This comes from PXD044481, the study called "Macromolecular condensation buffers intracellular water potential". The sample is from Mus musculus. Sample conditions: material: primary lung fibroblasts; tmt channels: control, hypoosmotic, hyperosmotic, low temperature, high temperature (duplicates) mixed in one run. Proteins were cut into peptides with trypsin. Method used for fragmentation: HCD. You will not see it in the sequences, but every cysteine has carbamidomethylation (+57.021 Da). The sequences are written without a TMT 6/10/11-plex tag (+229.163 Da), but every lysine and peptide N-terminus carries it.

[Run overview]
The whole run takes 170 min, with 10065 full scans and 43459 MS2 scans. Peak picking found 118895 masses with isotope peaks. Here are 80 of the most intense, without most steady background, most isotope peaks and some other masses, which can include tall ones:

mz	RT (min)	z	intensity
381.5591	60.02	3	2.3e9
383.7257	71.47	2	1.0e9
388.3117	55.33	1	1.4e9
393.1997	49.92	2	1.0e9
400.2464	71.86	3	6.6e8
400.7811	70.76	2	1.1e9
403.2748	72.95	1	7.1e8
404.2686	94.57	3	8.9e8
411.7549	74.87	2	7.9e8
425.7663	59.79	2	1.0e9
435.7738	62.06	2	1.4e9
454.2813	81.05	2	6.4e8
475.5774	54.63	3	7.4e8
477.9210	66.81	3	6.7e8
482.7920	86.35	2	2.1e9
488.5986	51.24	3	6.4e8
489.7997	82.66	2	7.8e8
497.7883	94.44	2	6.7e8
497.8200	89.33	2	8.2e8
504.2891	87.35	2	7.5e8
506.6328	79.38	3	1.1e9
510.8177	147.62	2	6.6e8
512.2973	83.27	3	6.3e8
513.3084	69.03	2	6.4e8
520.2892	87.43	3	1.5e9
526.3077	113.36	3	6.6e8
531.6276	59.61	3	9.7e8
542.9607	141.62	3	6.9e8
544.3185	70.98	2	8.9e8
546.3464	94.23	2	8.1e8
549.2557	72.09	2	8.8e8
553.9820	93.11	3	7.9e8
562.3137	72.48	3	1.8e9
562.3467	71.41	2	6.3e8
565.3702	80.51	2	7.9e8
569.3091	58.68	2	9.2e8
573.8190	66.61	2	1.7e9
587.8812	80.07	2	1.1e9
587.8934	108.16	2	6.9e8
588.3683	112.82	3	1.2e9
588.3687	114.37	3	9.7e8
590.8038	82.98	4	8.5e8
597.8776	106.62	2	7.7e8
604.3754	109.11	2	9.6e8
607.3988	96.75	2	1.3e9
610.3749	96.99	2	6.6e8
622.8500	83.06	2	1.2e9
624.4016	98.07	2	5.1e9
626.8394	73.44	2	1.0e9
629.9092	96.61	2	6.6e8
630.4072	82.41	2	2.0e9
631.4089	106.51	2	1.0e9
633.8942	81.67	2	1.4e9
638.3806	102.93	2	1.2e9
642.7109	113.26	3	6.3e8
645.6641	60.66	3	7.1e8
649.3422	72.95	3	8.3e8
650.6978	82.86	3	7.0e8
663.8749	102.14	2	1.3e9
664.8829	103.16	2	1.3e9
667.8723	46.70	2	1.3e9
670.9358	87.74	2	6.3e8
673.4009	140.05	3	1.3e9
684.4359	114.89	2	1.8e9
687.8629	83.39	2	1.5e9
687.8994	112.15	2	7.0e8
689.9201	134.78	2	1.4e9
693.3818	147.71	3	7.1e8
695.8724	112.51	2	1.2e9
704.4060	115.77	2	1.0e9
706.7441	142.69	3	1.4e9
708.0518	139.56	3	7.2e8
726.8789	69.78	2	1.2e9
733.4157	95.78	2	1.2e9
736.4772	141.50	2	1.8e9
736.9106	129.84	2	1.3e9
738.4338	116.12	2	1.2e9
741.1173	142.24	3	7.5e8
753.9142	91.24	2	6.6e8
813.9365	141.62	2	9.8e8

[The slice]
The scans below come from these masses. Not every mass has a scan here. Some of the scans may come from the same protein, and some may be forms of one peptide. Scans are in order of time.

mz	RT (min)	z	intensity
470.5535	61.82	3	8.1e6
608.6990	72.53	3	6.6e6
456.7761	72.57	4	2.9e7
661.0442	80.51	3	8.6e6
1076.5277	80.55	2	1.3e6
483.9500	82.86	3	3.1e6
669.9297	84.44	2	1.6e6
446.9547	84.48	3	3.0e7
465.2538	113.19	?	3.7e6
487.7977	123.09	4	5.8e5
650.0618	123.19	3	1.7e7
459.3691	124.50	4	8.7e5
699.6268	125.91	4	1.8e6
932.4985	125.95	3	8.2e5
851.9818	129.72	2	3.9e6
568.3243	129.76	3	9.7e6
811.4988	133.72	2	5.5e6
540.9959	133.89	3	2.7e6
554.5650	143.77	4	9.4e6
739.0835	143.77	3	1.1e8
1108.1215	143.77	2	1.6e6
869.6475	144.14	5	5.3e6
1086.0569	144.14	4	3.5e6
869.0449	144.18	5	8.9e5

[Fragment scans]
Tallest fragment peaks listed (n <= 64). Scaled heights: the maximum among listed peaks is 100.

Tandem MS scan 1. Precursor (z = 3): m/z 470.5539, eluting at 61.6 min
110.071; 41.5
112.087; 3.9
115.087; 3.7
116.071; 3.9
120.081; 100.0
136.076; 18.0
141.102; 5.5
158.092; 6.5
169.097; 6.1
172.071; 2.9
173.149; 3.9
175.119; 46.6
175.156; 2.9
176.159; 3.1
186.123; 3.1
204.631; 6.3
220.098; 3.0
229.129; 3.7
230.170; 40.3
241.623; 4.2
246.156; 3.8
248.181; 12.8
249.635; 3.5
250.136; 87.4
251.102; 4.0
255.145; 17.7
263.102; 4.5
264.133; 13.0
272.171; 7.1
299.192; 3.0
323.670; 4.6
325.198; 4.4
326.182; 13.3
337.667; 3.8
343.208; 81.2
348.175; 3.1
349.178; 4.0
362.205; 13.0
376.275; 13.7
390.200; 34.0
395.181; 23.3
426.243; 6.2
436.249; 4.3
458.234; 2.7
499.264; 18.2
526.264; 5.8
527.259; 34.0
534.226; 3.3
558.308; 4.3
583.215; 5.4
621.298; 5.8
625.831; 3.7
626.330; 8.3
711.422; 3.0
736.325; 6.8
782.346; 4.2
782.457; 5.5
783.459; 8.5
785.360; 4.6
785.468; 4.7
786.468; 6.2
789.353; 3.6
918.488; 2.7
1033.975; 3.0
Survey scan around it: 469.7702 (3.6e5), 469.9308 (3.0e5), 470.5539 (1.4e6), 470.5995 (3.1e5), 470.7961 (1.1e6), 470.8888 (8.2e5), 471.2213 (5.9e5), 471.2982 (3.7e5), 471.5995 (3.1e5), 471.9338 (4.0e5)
Fragment matches: 120.08 immonium F, 343.21 y(3), 175.12 y(1), 110.07 immonium H, 230.17 intact tag, 390.20 b(1), 527.26 b(2), 395.18 b(4)++, 499.26 a(2), 136.08 immonium Y, 326.18 y(3)-NH3, 264.13 b(2)++, 362.21 a(1), 736.33 y(6), 158.09 y(1)-NH3, 169.10 internal PA, 621.30 y(5), 141.10 internal PA-CO, 263.10 internal FD, 325.20 y(3)-H2O, 112.09 immonium R-NH3, 246.16 y(2), 337.67 b(3)++, 229.13 y(2)-NH3, 789.35 b(4), 534.23 b(6)++, 458.23 y(4)
Putative peptide: CHFDYDPAR (99%)
Protein: MAGUK p55 subfamily member 2 (Mpp2, Q9WV34)

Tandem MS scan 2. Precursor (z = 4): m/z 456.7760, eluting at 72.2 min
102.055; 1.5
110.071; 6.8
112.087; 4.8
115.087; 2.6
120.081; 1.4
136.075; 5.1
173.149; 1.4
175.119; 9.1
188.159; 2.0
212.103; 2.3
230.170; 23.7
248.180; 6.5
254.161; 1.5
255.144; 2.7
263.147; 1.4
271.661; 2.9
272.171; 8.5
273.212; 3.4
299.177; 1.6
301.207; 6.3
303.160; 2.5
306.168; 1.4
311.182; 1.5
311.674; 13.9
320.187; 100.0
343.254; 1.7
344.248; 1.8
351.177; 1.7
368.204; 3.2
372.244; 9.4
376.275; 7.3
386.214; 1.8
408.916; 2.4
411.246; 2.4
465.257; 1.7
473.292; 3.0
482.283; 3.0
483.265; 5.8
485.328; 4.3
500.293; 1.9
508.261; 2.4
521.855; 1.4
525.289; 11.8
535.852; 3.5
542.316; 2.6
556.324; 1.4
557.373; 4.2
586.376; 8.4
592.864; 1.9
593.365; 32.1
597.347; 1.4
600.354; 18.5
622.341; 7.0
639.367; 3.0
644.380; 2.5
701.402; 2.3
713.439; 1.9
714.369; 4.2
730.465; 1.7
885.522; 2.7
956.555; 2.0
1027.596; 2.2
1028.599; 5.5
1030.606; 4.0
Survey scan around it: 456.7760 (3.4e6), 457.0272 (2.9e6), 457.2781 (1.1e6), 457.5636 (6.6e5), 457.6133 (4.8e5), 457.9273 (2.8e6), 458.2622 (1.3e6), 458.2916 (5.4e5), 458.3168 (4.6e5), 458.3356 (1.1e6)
Fragment matches: 320.19 y(5)++, 593.37 b(7)++, 230.17 intact tag, 600.35 b(4), 311.67 y(5)-NH3++, 525.29 y(4)-NH3, 372.24 b(2), 175.12 y(1), 272.17 y(2), 586.38 internal DLK, 622.34 y(5)-NH3, 301.21 b(1), 112.09 immonium R-NH3, 485.33 b(3), 535.85 b(6)++, 273.21 a(1), 368.20 internal PNR, 639.37 y(5), 473.29 internal KD, 271.66 y(4)++, 255.14 y(2)-NH3, 542.32 y(4), 408.92 y(8)+++, 411.25 y(3)-NH3, 212.10 internal PN, 701.40 internal DLKD, 713.44 b(5), 344.25 a(2), 465.26 internal PNRP, 254.16 y(2)-H2O, 263.15 y(4)-NH3++, 556.32 y(7)++
Putative peptide: AALDLKDPNRPR (99%)
Protein: RILP-like protein 1 (Rilpl1, Q9JJC6)

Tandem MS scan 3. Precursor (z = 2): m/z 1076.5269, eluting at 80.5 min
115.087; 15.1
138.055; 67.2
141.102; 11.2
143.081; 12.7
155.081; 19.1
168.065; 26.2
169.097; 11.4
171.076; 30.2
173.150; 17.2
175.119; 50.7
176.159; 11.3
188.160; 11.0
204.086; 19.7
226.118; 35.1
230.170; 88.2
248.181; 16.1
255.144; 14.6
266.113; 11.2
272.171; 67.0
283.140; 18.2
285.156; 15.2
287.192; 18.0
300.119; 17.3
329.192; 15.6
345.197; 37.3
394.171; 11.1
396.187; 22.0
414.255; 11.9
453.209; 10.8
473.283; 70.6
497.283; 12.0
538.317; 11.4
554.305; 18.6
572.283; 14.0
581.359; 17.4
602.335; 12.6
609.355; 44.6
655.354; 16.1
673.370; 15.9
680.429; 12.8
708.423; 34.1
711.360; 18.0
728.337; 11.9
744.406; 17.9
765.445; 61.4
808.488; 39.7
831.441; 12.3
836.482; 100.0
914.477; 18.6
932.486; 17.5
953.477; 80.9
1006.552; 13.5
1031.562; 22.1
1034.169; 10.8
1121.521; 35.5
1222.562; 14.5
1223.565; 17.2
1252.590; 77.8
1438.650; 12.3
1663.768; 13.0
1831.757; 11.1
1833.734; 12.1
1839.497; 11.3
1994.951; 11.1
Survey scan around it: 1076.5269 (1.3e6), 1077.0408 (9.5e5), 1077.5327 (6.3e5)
Fragment matches: 230.17 intact tag, 473.28 y(5), 175.12 y(1), 1121.52 y(11), 1031.56 b(9), 914.48 b(8)-H2O, 744.41 b(6), 932.49 b(8), 655.35 b(5)-H2O, 673.37 b(5), 602.34 b(4), 831.44 b(7), 414.26 b(2)
Putative peptide: PSTSAASTVPGYSEDGGALR (90%)
Protein: WD repeat domain phosphoinositide-interacting protein 1 (Wipi1, Q8R3E3)

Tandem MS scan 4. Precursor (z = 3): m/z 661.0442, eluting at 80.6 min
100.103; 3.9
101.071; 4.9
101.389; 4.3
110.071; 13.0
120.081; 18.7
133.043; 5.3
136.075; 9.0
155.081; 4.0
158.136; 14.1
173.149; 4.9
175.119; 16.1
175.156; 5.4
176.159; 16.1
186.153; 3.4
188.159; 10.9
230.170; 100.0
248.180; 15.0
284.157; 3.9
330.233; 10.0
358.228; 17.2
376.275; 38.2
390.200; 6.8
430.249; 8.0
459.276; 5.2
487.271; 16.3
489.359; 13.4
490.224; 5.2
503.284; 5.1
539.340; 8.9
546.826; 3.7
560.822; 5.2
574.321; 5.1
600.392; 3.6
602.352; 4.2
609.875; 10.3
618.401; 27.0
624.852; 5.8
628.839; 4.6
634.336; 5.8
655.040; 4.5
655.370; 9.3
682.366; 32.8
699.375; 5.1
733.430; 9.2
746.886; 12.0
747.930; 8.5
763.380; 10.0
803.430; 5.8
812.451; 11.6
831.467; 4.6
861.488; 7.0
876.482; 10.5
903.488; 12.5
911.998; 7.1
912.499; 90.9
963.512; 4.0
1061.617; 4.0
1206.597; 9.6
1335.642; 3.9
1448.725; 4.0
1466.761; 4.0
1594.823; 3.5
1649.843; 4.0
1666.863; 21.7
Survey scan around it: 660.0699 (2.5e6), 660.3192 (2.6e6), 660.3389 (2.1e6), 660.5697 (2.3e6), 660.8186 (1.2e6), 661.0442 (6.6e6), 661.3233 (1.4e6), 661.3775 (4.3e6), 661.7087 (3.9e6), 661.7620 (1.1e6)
Fragment matches: 230.17 intact tag, 376.28 y(1), 682.37 b(7)++, 618.40 y(3), 120.08 immonium F, 358.23 b(1), 487.27 b(2), 489.36 y(2), 746.89 b(8)++, 812.45 y(9)++, 609.88 y(6)++, 330.23 a(1), 763.38 b(4), 655.37 precursor-NH3+++, 733.43 y(4), 747.93 y(8)++, 861.49 y(5), 803.43 b(9)++, 634.34 b(3), 624.85 b(6)++, 560.82 b(5)++, 459.28 a(2), 101.07 immonium Q, 655.04 precursor-H2O+++, 600.39 y(3)-H2O
Putative peptide: QEFEKQDELK (99%)
Protein: Cullin-associated NEDD8-dissociated protein 1 (Cand1, Q6ZQ38)

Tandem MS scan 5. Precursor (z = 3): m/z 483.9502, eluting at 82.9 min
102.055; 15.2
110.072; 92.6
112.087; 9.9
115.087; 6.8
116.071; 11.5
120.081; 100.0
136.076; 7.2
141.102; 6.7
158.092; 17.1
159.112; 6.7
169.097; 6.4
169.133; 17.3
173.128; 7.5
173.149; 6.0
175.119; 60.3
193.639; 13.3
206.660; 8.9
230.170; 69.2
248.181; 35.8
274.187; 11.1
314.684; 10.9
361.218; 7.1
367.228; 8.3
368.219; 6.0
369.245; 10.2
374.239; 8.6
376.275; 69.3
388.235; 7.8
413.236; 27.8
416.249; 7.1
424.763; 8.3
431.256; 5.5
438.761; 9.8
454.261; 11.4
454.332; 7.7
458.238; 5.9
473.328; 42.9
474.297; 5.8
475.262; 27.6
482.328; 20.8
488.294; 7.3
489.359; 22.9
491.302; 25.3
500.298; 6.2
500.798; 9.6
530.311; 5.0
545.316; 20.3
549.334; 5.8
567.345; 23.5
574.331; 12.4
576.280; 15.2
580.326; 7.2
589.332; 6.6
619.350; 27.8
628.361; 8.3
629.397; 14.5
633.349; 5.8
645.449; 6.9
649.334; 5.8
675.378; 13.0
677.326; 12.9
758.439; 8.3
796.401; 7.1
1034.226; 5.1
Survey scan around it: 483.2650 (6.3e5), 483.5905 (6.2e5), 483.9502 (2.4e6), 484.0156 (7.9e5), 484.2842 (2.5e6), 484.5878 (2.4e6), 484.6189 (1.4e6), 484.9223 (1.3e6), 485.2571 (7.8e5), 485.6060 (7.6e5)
Fragment matches: 120.08 immonium F, 230.17 intact tag, 175.12 y(1), 475.26 y(4), 482.33 b(2)-NH3, 545.32 b(7)++, 158.09 y(1)-NH3, 102.06 immonium E, 629.40 b(3)-NH3, 193.64 b(1)++, 675.38 y(6), 574.33 y(5), 274.19 y(2), 112.09 immonium R-NH3, 438.76 b(5)++, 758.44 b(4)-NH3, 388.24 b(4)++, 488.29 b(6)++, 361.22 y(3), 458.24 y(4)-NH3
Putative peptide: RIFETVNSVR (99%)
Protein: Serine/threonine-protein kinase N2 (Pkn2, Q8BWW9)

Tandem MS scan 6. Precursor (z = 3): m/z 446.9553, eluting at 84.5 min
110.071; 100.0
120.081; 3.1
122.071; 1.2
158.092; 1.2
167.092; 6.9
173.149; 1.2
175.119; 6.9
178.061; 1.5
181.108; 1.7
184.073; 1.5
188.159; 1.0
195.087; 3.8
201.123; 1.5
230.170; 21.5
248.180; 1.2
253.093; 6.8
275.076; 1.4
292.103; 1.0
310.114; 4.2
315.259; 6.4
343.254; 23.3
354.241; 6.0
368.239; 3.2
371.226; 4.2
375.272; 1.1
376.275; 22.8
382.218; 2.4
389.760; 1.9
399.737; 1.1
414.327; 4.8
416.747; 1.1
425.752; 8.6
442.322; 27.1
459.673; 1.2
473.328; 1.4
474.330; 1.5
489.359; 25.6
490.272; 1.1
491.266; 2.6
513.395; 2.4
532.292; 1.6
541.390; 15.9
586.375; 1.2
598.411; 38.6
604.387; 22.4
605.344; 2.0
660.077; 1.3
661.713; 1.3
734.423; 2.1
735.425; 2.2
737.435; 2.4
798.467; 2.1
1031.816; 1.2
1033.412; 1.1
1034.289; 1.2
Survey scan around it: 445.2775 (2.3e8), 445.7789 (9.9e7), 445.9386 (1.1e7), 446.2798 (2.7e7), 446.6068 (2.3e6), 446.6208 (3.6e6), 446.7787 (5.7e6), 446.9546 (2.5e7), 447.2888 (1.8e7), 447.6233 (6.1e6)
Fragment matches: 110.07 immonium H, 598.41 b(4), 442.32 b(2), 489.36 y(2), 343.25 b(1), 376.28 y(1), 604.39 y(3), 230.17 intact tag, 541.39 b(3), 425.75 b(6)++, 167.09 internal GH-CO, 253.09 internal HD, 315.26 a(1), 414.33 a(2), 371.23 y(4)++, 310.11 internal GHD, 195.09 internal GH, 368.24 b(5)++, 513.40 a(3), 798.47 y(5), 586.38 y(3)-H2O, 416.75 b(6)-H2O++, 399.74 y(5)++
Putative peptide: LVVGHDLK (99%)
Protein: Interferon-stimulated gene 20 kDa protein (Isg20, Q9JL16)

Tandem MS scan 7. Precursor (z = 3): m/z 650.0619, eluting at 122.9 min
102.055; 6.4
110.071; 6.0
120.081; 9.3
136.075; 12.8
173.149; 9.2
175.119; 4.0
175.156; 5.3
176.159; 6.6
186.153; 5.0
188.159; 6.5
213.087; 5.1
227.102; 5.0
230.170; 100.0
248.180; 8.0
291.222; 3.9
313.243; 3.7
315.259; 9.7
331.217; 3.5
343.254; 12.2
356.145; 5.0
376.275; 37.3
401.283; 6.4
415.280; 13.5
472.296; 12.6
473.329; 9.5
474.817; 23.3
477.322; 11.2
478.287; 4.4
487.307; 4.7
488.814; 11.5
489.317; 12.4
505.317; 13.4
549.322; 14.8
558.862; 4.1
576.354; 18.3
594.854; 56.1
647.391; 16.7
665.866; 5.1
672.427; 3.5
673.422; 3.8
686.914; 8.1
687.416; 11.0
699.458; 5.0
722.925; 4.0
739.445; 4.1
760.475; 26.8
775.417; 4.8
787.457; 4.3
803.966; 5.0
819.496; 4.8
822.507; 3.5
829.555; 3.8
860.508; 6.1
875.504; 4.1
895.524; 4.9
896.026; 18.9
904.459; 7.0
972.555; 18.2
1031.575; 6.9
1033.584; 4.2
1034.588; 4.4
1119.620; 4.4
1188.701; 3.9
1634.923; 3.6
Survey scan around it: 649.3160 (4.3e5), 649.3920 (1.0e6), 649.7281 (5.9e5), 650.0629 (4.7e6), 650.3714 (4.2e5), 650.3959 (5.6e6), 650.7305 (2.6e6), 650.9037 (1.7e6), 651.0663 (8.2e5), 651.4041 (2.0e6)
Fragment matches: 230.17 intact tag, 594.85 b(6)++, 376.28 y(1), 760.48 y(5), 576.35 y(3), 972.56 y(7), 647.39 y(4), 415.28 b(3)++, 505.32 y(2), 472.30 b(2), 489.32 b(4)++ iso1, 343.25 b(1), 488.81 b(4)++, 687.42 b(8)++ iso1, 315.26 a(1), 120.08 immonium F, 686.91 b(8)++, 102.06 immonium E, 213.09 internal PD, 487.31 y(2)-H2O, 1119.62 y(8), 875.50 y(6), 1188.70 b(6), 829.56 b(3)
Putative peptide: LEKFPDLAAEK (99%)
Protein: Coiled-coil domain-containing protein 25 (Ccdc25, Q78PG9)

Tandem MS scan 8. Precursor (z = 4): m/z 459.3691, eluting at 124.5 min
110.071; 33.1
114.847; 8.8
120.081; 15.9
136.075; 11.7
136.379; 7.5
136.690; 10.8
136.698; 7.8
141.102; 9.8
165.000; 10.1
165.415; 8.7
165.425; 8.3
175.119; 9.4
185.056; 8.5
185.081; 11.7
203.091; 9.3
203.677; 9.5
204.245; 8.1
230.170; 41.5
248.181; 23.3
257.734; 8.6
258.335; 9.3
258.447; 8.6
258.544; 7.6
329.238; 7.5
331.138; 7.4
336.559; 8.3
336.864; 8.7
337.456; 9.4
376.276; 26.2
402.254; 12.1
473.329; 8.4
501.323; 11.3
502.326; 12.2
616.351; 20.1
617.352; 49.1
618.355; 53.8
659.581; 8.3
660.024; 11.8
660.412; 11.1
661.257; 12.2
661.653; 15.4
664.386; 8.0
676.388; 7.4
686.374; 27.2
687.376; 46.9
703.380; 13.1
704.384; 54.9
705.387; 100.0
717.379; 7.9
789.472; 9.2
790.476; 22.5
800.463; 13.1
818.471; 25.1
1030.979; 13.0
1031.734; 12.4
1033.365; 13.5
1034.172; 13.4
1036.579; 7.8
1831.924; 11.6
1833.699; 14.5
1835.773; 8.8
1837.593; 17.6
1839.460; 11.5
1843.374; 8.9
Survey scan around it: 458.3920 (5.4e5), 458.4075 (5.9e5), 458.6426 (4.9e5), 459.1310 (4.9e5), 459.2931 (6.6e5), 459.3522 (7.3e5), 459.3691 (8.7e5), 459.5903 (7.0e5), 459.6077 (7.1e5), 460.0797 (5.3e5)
Fragment matches: -
Putative peptide: unassigned

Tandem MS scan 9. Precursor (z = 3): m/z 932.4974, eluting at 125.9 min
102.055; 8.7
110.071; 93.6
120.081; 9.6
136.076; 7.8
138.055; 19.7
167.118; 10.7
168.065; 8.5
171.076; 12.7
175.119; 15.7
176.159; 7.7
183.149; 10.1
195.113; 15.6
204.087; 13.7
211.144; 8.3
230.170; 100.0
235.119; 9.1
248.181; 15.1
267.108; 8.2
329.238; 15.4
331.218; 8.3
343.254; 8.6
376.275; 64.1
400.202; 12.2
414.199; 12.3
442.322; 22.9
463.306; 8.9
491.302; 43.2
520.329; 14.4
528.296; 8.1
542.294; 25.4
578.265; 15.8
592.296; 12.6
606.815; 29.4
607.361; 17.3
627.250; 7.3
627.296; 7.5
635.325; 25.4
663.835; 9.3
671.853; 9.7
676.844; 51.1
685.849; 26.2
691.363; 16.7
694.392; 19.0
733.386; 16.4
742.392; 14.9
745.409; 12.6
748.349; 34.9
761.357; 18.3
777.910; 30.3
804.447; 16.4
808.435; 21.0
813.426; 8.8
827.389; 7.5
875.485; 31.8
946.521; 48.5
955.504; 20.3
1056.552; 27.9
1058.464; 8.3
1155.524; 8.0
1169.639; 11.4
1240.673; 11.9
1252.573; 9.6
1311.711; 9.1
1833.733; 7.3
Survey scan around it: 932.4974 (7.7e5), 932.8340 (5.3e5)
Fragment matches: 230.17 intact tag, 110.07 immonium H, 376.28 y(1), 676.84 b(11)-H2O++, 946.52 b(7), 875.49 b(6), 777.91 b(13)++, 606.82 b(9)++, 1056.55 y(8), 685.85 b(11)++, 635.33 b(10)++, 542.29 b(8)++, 808.44 y(6), 955.50 y(7), 694.39 y(5), 607.36 y(4), 691.36 b(4), 733.39 b(12)-H2O++, 804.45 b(5), 742.39 b(12)++, 520.33 y(3), 1240.67 y(10), 1169.64 y(9), 120.08 immonium F, 1311.71 y(11), 463.31 y(2), 813.43 b(14)++, 102.06 immonium E, 331.22 b(1), 267.11 internal HE
Putative peptide: TVCTIAAHEGTLAAITFNSSGSK isolated at M+1 (99%)
Protein: WD repeat domain phosphoinositide-interacting protein 1 (Wipi1, Q8R3E3)

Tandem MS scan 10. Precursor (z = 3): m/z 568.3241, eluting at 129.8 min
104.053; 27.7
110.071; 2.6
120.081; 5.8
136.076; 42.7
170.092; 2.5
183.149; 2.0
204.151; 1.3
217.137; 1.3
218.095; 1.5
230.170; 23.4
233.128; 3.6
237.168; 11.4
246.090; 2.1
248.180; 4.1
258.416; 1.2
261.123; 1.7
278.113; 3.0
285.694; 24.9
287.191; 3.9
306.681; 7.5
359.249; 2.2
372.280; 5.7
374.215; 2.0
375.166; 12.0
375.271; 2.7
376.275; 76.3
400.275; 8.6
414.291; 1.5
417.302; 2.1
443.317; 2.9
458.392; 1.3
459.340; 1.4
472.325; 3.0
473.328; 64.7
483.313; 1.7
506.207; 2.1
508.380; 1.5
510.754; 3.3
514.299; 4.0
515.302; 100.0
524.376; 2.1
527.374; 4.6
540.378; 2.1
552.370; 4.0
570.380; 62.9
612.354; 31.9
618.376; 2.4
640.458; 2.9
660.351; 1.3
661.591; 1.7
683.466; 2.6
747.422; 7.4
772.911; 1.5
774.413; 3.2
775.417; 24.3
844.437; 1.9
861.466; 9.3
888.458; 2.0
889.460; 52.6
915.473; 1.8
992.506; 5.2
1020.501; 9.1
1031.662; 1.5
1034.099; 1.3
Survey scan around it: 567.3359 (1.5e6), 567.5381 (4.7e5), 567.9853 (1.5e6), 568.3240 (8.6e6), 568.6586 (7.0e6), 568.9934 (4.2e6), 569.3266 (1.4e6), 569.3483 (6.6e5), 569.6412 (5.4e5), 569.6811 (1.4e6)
Fragment matches: 515.30 b(3), 376.28 y(1), 473.33 y(2), 570.38 y(3), 889.46 b(6), 136.08 immonium Y, 612.35 b(4), 104.05 immonium M, 285.69 y(3)++, 775.42 b(5), 230.17 intact tag, 375.17 internal PYN, 237.17 y(2)++, 861.47 a(6), 1020.50 b(7), 400.28 b(2), 747.42 a(5), 372.28 a(2), 992.51 a(7), 552.37 y(3)-H2O, 287.19 b(1), 233.13 internal PY-CO, 278.11 internal YN, 683.47 y(4), 359.25 y(1)-NH3, 246.09 internal NM, 506.21 internal PYNM, 261.12 internal PY, 218.10 internal NM-CO
Putative peptide: GLDPYNMLPPK (99%)
Protein: Cytochrome c oxidase subunit 5B, mitochondrial (Cox5b, P19536)

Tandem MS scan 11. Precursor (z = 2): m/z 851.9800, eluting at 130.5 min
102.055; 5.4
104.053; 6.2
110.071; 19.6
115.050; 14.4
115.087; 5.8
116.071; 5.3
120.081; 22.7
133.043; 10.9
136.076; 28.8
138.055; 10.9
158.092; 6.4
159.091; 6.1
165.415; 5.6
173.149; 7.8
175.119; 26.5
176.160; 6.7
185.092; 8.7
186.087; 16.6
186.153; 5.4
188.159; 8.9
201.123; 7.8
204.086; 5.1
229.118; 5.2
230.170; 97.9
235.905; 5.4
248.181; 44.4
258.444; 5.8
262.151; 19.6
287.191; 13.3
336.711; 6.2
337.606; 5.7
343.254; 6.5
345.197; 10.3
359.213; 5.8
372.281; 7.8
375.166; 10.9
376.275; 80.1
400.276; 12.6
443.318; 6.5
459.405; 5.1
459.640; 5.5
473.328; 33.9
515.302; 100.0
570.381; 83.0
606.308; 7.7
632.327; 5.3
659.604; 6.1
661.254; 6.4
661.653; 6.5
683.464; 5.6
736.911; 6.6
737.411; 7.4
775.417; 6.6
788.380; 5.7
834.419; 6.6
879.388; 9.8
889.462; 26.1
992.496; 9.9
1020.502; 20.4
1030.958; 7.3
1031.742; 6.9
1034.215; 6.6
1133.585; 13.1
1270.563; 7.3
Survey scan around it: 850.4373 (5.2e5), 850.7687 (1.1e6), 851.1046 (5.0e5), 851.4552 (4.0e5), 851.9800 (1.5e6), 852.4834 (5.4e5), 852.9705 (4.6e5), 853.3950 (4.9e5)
The same neutral mass as scan 10, at another charge. Shared peaks include scan 10's b(3), b(5), b(6), b(7), y(1), y(2), y(3) and y(4).
Fragment matches: 515.30 b(3), 230.17 intact tag, 570.38 y(3), 376.28 y(1), 473.33 y(2), 136.08 immonium Y, 889.46 b(6), 1020.50 b(7), 287.19 b(1), 1133.59 b(8), 400.28 b(2), 375.17 internal PYN, 201.12 internal LD-CO, 372.28 a(2), 775.42 b(5), 104.05 immonium M, 683.46 y(4), 229.12 internal LD
Putative peptide: GLDPYNMLPPK (99%)
Protein: Cytochrome c oxidase subunit 5B, mitochondrial (Cox5b, P19536)

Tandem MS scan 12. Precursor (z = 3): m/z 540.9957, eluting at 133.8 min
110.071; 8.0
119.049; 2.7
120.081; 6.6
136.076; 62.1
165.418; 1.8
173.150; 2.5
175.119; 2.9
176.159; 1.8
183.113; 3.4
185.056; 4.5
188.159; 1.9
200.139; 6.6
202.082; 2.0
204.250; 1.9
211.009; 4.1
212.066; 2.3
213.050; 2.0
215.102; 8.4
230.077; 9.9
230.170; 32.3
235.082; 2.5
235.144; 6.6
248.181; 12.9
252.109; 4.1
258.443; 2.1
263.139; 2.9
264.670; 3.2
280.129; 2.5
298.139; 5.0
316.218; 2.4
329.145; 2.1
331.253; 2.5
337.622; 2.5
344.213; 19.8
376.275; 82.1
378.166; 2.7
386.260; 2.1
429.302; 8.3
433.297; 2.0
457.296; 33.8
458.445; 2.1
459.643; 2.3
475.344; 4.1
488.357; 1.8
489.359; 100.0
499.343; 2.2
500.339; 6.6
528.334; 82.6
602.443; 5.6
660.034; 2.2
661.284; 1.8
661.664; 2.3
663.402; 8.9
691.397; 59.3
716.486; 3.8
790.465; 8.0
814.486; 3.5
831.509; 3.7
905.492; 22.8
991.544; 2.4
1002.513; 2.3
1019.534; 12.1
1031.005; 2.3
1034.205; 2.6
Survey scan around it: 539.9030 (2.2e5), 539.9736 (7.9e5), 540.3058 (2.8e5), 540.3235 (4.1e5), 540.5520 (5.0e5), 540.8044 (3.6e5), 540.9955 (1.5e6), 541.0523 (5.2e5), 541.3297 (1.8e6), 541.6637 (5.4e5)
Fragment matches: 489.36 y(2), 528.33 b(3), 376.28 y(1), 136.08 immonium Y, 691.40 b(4), 457.30 b(2), 230.17 intact tag, 905.49 b(6), 344.21 b(1), 1019.53 b(7), 230.08 internal DN, 663.40 a(4), 215.10 internal VD, 429.30 a(2), 790.47 b(5), 235.14 internal YV-CO, 500.34 a(3), 602.44 y(3), 716.49 y(4), 831.51 y(5), 814.49 y(5)-NH3, 263.14 internal YV, 378.17 internal YVD, 316.22 a(1), 991.54 a(7), 1002.51 b(7)-NH3, 329.15 internal VDN, 202.08 internal DN-CO
Putative peptide: NLAYVDNILK (99%)
Protein: Serine/threonine-protein kinase N2 (Pkn2, Q8BWW9)

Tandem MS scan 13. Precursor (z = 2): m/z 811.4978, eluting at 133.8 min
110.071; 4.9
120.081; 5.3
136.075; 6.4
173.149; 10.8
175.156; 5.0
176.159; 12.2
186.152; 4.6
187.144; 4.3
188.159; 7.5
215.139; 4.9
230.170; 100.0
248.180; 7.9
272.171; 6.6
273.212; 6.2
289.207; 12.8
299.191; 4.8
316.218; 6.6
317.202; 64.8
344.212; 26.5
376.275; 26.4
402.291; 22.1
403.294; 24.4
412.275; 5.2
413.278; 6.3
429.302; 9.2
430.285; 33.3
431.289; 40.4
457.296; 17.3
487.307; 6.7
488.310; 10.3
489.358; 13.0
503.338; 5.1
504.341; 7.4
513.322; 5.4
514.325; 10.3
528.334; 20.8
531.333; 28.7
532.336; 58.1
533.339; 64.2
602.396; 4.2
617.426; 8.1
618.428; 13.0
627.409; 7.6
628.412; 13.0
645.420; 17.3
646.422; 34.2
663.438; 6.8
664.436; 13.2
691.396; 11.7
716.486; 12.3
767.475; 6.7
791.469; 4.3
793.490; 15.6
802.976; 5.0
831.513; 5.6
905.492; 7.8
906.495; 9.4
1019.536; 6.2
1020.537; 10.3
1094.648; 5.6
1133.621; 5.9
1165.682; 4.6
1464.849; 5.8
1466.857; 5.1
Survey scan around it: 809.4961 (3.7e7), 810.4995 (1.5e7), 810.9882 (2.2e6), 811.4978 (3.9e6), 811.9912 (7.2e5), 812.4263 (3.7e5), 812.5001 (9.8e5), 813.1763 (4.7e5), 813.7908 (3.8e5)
Fragment matches: 230.17 intact tag, 344.21 b(1), 376.28 y(1), 528.33 b(3), 457.30 b(2), 489.36 y(2), 716.49 y(4), 691.40 b(4), 1020.54 b(7) iso1, 906.50 b(6) iso1, 429.30 a(2), 905.49 b(6), 316.22 a(1), 136.08 immonium Y, 1019.54 b(7), 831.51 y(5)
Putative peptide: NLAYVDNILK isolated at M+1 (90%)
Protein: Serine/threonine-protein kinase N2 (Pkn2, Q8BWW9)

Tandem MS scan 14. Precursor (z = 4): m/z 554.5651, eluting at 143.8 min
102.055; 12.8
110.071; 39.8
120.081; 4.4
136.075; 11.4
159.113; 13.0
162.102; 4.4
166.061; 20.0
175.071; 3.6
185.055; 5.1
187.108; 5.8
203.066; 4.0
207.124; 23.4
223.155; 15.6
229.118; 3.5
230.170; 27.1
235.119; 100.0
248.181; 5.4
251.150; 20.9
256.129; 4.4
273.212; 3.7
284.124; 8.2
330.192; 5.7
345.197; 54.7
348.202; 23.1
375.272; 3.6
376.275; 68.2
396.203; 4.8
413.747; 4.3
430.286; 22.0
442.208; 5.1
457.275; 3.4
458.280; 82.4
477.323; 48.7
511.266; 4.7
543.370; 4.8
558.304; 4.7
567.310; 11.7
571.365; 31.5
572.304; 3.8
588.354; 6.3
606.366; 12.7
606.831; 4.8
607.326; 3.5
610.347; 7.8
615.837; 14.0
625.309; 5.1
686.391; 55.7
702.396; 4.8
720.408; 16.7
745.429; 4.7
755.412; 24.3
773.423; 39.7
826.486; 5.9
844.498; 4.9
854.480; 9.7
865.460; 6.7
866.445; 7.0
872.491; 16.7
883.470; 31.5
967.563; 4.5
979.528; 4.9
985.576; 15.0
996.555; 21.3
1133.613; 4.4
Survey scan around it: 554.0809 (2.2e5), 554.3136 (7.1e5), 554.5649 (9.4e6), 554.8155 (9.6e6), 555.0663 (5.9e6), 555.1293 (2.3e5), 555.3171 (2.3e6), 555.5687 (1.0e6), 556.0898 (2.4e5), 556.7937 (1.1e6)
Fragment matches: 235.12 internal PH, 458.28 b(2), 376.28 y(1), 686.39 b(4), 345.20 b(1), 477.32 y(2), 110.07 immonium H, 773.42 b(5), 571.37 b(3), 883.47 y(5), 230.17 intact tag, 755.41 b(5)-H2O, 207.12 internal PH-CO, 348.20 internal LPH, 430.29 a(2), 996.56 y(6), 251.15 internal HL, 720.41 y(4), 872.49 b(6), 223.16 internal HL-CO, 985.58 b(7), 615.84 y(8)++, 159.11 internal SV-CO, 102.06 immonium E, 606.37 y(3), 567.31 y(7)++, 136.08 immonium Y, 854.48 b(6)-H2O, 610.35 b(9)++, 866.45 y(5)-NH3, 865.46 y(5)-H2O, 588.35 y(3)-H2O, 187.11 internal SV, 625.31 internal PHLYN, 185.06 internal DS-H2O, 844.50 a(6), 979.53 y(6)-NH3, 702.40 y(4)-H2O, 543.37 a(3), 606.83 y(8)-H2O++, 745.43 a(5), 511.27 internal PHLY, 558.30 y(7)-H2O++, 967.56 b(7)-H2O, 1133.61 y(7), 203.07 internal DS, 175.07 internal DS-CO, 607.33 y(8)-NH3++, 229.12 internal LD
Putative peptide: DLLDSVLPHLYNETK (99%)
Protein: Cullin-associated NEDD8-dissociated protein 1 (Cand1, Q6ZQ38)

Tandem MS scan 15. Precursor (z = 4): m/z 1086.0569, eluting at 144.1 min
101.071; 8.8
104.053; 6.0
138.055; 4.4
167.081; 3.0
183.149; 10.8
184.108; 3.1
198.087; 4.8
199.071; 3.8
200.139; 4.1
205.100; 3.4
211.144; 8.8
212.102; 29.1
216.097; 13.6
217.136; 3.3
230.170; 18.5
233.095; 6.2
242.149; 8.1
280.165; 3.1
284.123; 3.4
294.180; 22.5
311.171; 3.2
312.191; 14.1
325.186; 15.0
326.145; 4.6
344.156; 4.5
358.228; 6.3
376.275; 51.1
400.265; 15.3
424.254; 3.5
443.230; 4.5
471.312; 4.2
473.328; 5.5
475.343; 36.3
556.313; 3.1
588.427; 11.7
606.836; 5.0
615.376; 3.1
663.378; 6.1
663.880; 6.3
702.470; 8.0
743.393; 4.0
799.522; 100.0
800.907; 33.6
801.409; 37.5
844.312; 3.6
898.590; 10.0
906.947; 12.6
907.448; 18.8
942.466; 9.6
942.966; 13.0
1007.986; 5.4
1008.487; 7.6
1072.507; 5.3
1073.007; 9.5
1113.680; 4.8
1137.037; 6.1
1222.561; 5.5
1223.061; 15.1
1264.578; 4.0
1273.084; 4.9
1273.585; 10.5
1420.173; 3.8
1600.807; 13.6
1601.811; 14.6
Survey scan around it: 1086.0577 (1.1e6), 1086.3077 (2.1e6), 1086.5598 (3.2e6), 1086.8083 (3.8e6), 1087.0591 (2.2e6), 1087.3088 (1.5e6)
Fragment matches: 799.52 y(5), 376.28 y(1), 801.41 b(11)++ iso1, 475.34 y(2), 800.91 b(11)++, 212.10 internal PN, 294.18 internal TPL-H2O, 907.45 b(13)++ iso1, 230.17 intact tag, 400.27 y(5)++, 1223.06 b(19)++ iso1, 325.19 internal PVQ, 1601.81 b(11) iso1, 312.19 internal TPL, 1600.81 b(11), 216.10 internal QS, 942.97 b(14)++ iso1, 906.95 b(13)++, 588.43 y(3), 183.15 internal PL-CO, 1273.59 b(20)++ iso1, 898.59 y(6), 942.47 b(14)++, 1073.01 b(16)++ iso1, 211.14 internal PL, 101.07 immonium Q, 242.15 internal LQ, 702.47 y(4), 1008.49 b(15)++ iso1, 663.88 b(9)++ iso1, 358.23 b(1), 233.10 internal TM, 663.38 b(9)++, 104.05 immonium M, 1222.56 b(19)++, 1007.99 b(15)++, 1072.51 b(16)++, 606.84 b(8)++, 1273.08 b(20)++, 1113.68 y(8), 198.09 internal QS-H2O, 326.15 internal QSQ-H2O, 443.23 internal PLTM, 344.16 internal QSQ, 743.39 b(10)++, 1264.58 b(20)-NH3++, 1420.17 b(23)-NH3++, 424.25 internal VPNI, 284.12 internal PDA, 205.10 internal TM-CO, 311.17 internal VPN, 184.11 internal PN-CO, 556.31 internal PLTML, 615.38 b(3)
Putative peptide: QTRPVQSWLCDPDAMEQGDTPLTMLQSQVPNIVK (99%)
Protein: Cullin-associated NEDD8-dissociated protein 1 (Cand1, Q6ZQ38)

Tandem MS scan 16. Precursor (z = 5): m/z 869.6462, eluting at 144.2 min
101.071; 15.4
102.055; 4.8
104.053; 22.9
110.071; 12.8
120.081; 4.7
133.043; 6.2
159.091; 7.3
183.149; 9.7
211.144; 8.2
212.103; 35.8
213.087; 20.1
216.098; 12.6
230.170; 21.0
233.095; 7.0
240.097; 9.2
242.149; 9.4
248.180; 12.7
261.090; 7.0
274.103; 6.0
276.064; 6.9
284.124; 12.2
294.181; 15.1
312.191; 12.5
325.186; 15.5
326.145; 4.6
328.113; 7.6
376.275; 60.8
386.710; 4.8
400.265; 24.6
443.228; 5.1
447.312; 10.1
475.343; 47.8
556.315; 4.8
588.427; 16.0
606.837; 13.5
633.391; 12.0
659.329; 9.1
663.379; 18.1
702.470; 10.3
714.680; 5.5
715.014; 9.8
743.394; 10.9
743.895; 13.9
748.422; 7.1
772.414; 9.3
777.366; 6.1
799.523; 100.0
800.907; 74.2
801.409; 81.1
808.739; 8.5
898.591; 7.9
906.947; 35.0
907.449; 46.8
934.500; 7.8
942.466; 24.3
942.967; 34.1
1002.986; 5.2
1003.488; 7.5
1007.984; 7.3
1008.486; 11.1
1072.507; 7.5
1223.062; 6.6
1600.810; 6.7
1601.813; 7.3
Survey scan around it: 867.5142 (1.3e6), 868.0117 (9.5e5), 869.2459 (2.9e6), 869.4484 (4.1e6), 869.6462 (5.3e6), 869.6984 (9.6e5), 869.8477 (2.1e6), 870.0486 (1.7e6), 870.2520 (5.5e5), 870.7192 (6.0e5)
Fragment matches: 799.52 y(5), 801.41 b(11)++ iso1, 800.91 b(11)++, 376.28 y(1), 475.34 y(2), 907.45 b(13)++ iso1, 212.10 internal PN, 906.95 b(13)++, 942.97 b(14)++ iso1, 400.27 y(5)++, 942.47 b(14)++, 104.05 immonium M, 230.17 intact tag, 213.09 internal DP, 663.38 b(9)++, 588.43 y(3), 325.19 internal PVQ, 101.07 immonium Q, 294.18 internal TPL-H2O, 743.90 b(10)++ iso1, 606.84 b(8)++, 216.10 internal QS, 312.19 internal TPL, 284.12 internal PDA, 1008.49 b(15)++ iso1, 743.39 b(10)++, 702.47 y(4), 183.15 internal PL-CO, 242.15 internal LQ, 211.14 internal PL, 898.59 y(6), 328.11 internal DPD, 1072.51 b(16)++, 1601.81 b(11) iso1, 1007.98 b(15)++, 159.09 immonium W, 233.10 internal TM, 261.09 internal ME, 276.06 internal CD, 1600.81 b(11), 133.04 immonium C(cam), 274.10 internal GDT, 443.23 internal PLTM, 556.32 internal PLTML, 102.06 immonium E
Putative peptide: QTRPVQSWLCDPDAMEQGDTPLTMLQSQVPNIVK isolated at M+3 (60%); QTRPVQSWLCDPDAMEQ[Deamidated]GDTPLTMLQSQVPNIVK isolated at M+2 (15%); QTRPVQSWLCDPDAMEQGDTPLTMLQ[Deamidated]SQVPNIVK isolated at M+2 (10%); QTRPVQSWLCDPDAMEQGDTPLTMLQSQ[Deamidated]VPNIVK isolated at M+2 (5%)
Protein: Cullin-associated NEDD8-dissociated protein 1 (Cand1, Q6ZQ38)

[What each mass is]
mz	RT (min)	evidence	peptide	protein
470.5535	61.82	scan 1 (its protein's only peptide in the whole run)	CHFDYDPAR	Mpp2 (rests on one peptide)
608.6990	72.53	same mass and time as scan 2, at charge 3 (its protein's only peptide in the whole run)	AALDLKDPNRPR	Rilpl1 (rests on one peptide)
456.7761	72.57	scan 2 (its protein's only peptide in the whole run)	AALDLKDPNRPR	Rilpl1 (rests on one peptide)
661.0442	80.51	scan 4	QEFEKQDELK	Cand1
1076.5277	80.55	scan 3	PSTSAASTVPGYSEDGGALR	Wipi1
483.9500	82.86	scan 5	RIFETVNSVR	Pkn2
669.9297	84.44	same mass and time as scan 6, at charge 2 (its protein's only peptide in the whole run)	LVVGHDLK	Isg20 (rests on one peptide)
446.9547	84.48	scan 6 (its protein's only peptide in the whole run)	LVVGHDLK	Isg20 (rests on one peptide)
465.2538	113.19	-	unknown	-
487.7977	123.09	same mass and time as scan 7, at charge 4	LEKFPDLAAEK	Ccdc25
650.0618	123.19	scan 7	LEKFPDLAAEK	Ccdc25
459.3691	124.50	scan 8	unknown	-
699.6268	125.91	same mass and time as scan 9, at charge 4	TVCTIAAHEGTLAAITFNSSGSK isolated at M+1	Wipi1
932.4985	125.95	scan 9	TVCTIAAHEGTLAAITFNSSGSK isolated at M+1	Wipi1
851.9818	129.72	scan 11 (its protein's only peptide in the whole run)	GLDPYNMLPPK	Cox5b (rests on one peptide)
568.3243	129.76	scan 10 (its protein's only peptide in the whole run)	GLDPYNMLPPK	Cox5b (rests on one peptide)
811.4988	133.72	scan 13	NLAYVDNILK isolated at M+1	Pkn2
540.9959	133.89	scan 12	NLAYVDNILK	Pkn2
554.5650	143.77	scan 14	DLLDSVLPHLYNETK	Cand1
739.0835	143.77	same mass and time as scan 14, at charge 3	DLLDSVLPHLYNETK	Cand1
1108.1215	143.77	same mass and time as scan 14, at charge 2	DLLDSVLPHLYNETK	Cand1
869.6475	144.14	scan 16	QTRPVQSWLCDPDAMEQGDTPLTMLQSQVPNIVK isolated at M+3 (uncertain)	Cand1
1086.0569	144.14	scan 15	QTRPVQSWLCDPDAMEQGDTPLTMLQSQVPNIVK	Cand1
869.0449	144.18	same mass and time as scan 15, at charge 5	QTRPVQSWLCDPDAMEQGDTPLTMLQSQVPNIVK	Cand1

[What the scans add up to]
- Scans 3 and 9: 2 peptides of WD repeat domain phosphoinositide-interacting protein 1 (Wipi1, Q8R3E3). These scans cover residues 178-200 and 388-407 of its 446 residues.
- Scans 4, 14, 15 and 16: 3 peptides of Cullin-associated NEDD8-dissociated protein 1 (Cand1, Q6ZQ38). These scans cover residues 404-437, 1043-1057 and 1164-1173 of its 1230 residues.
- Scans 5, 12 and 13: 2 peptides of Serine/threonine-protein kinase N2 (Pkn2, Q8BWW9). These scans cover residues 78-87 and 706-715 of its 983 residues.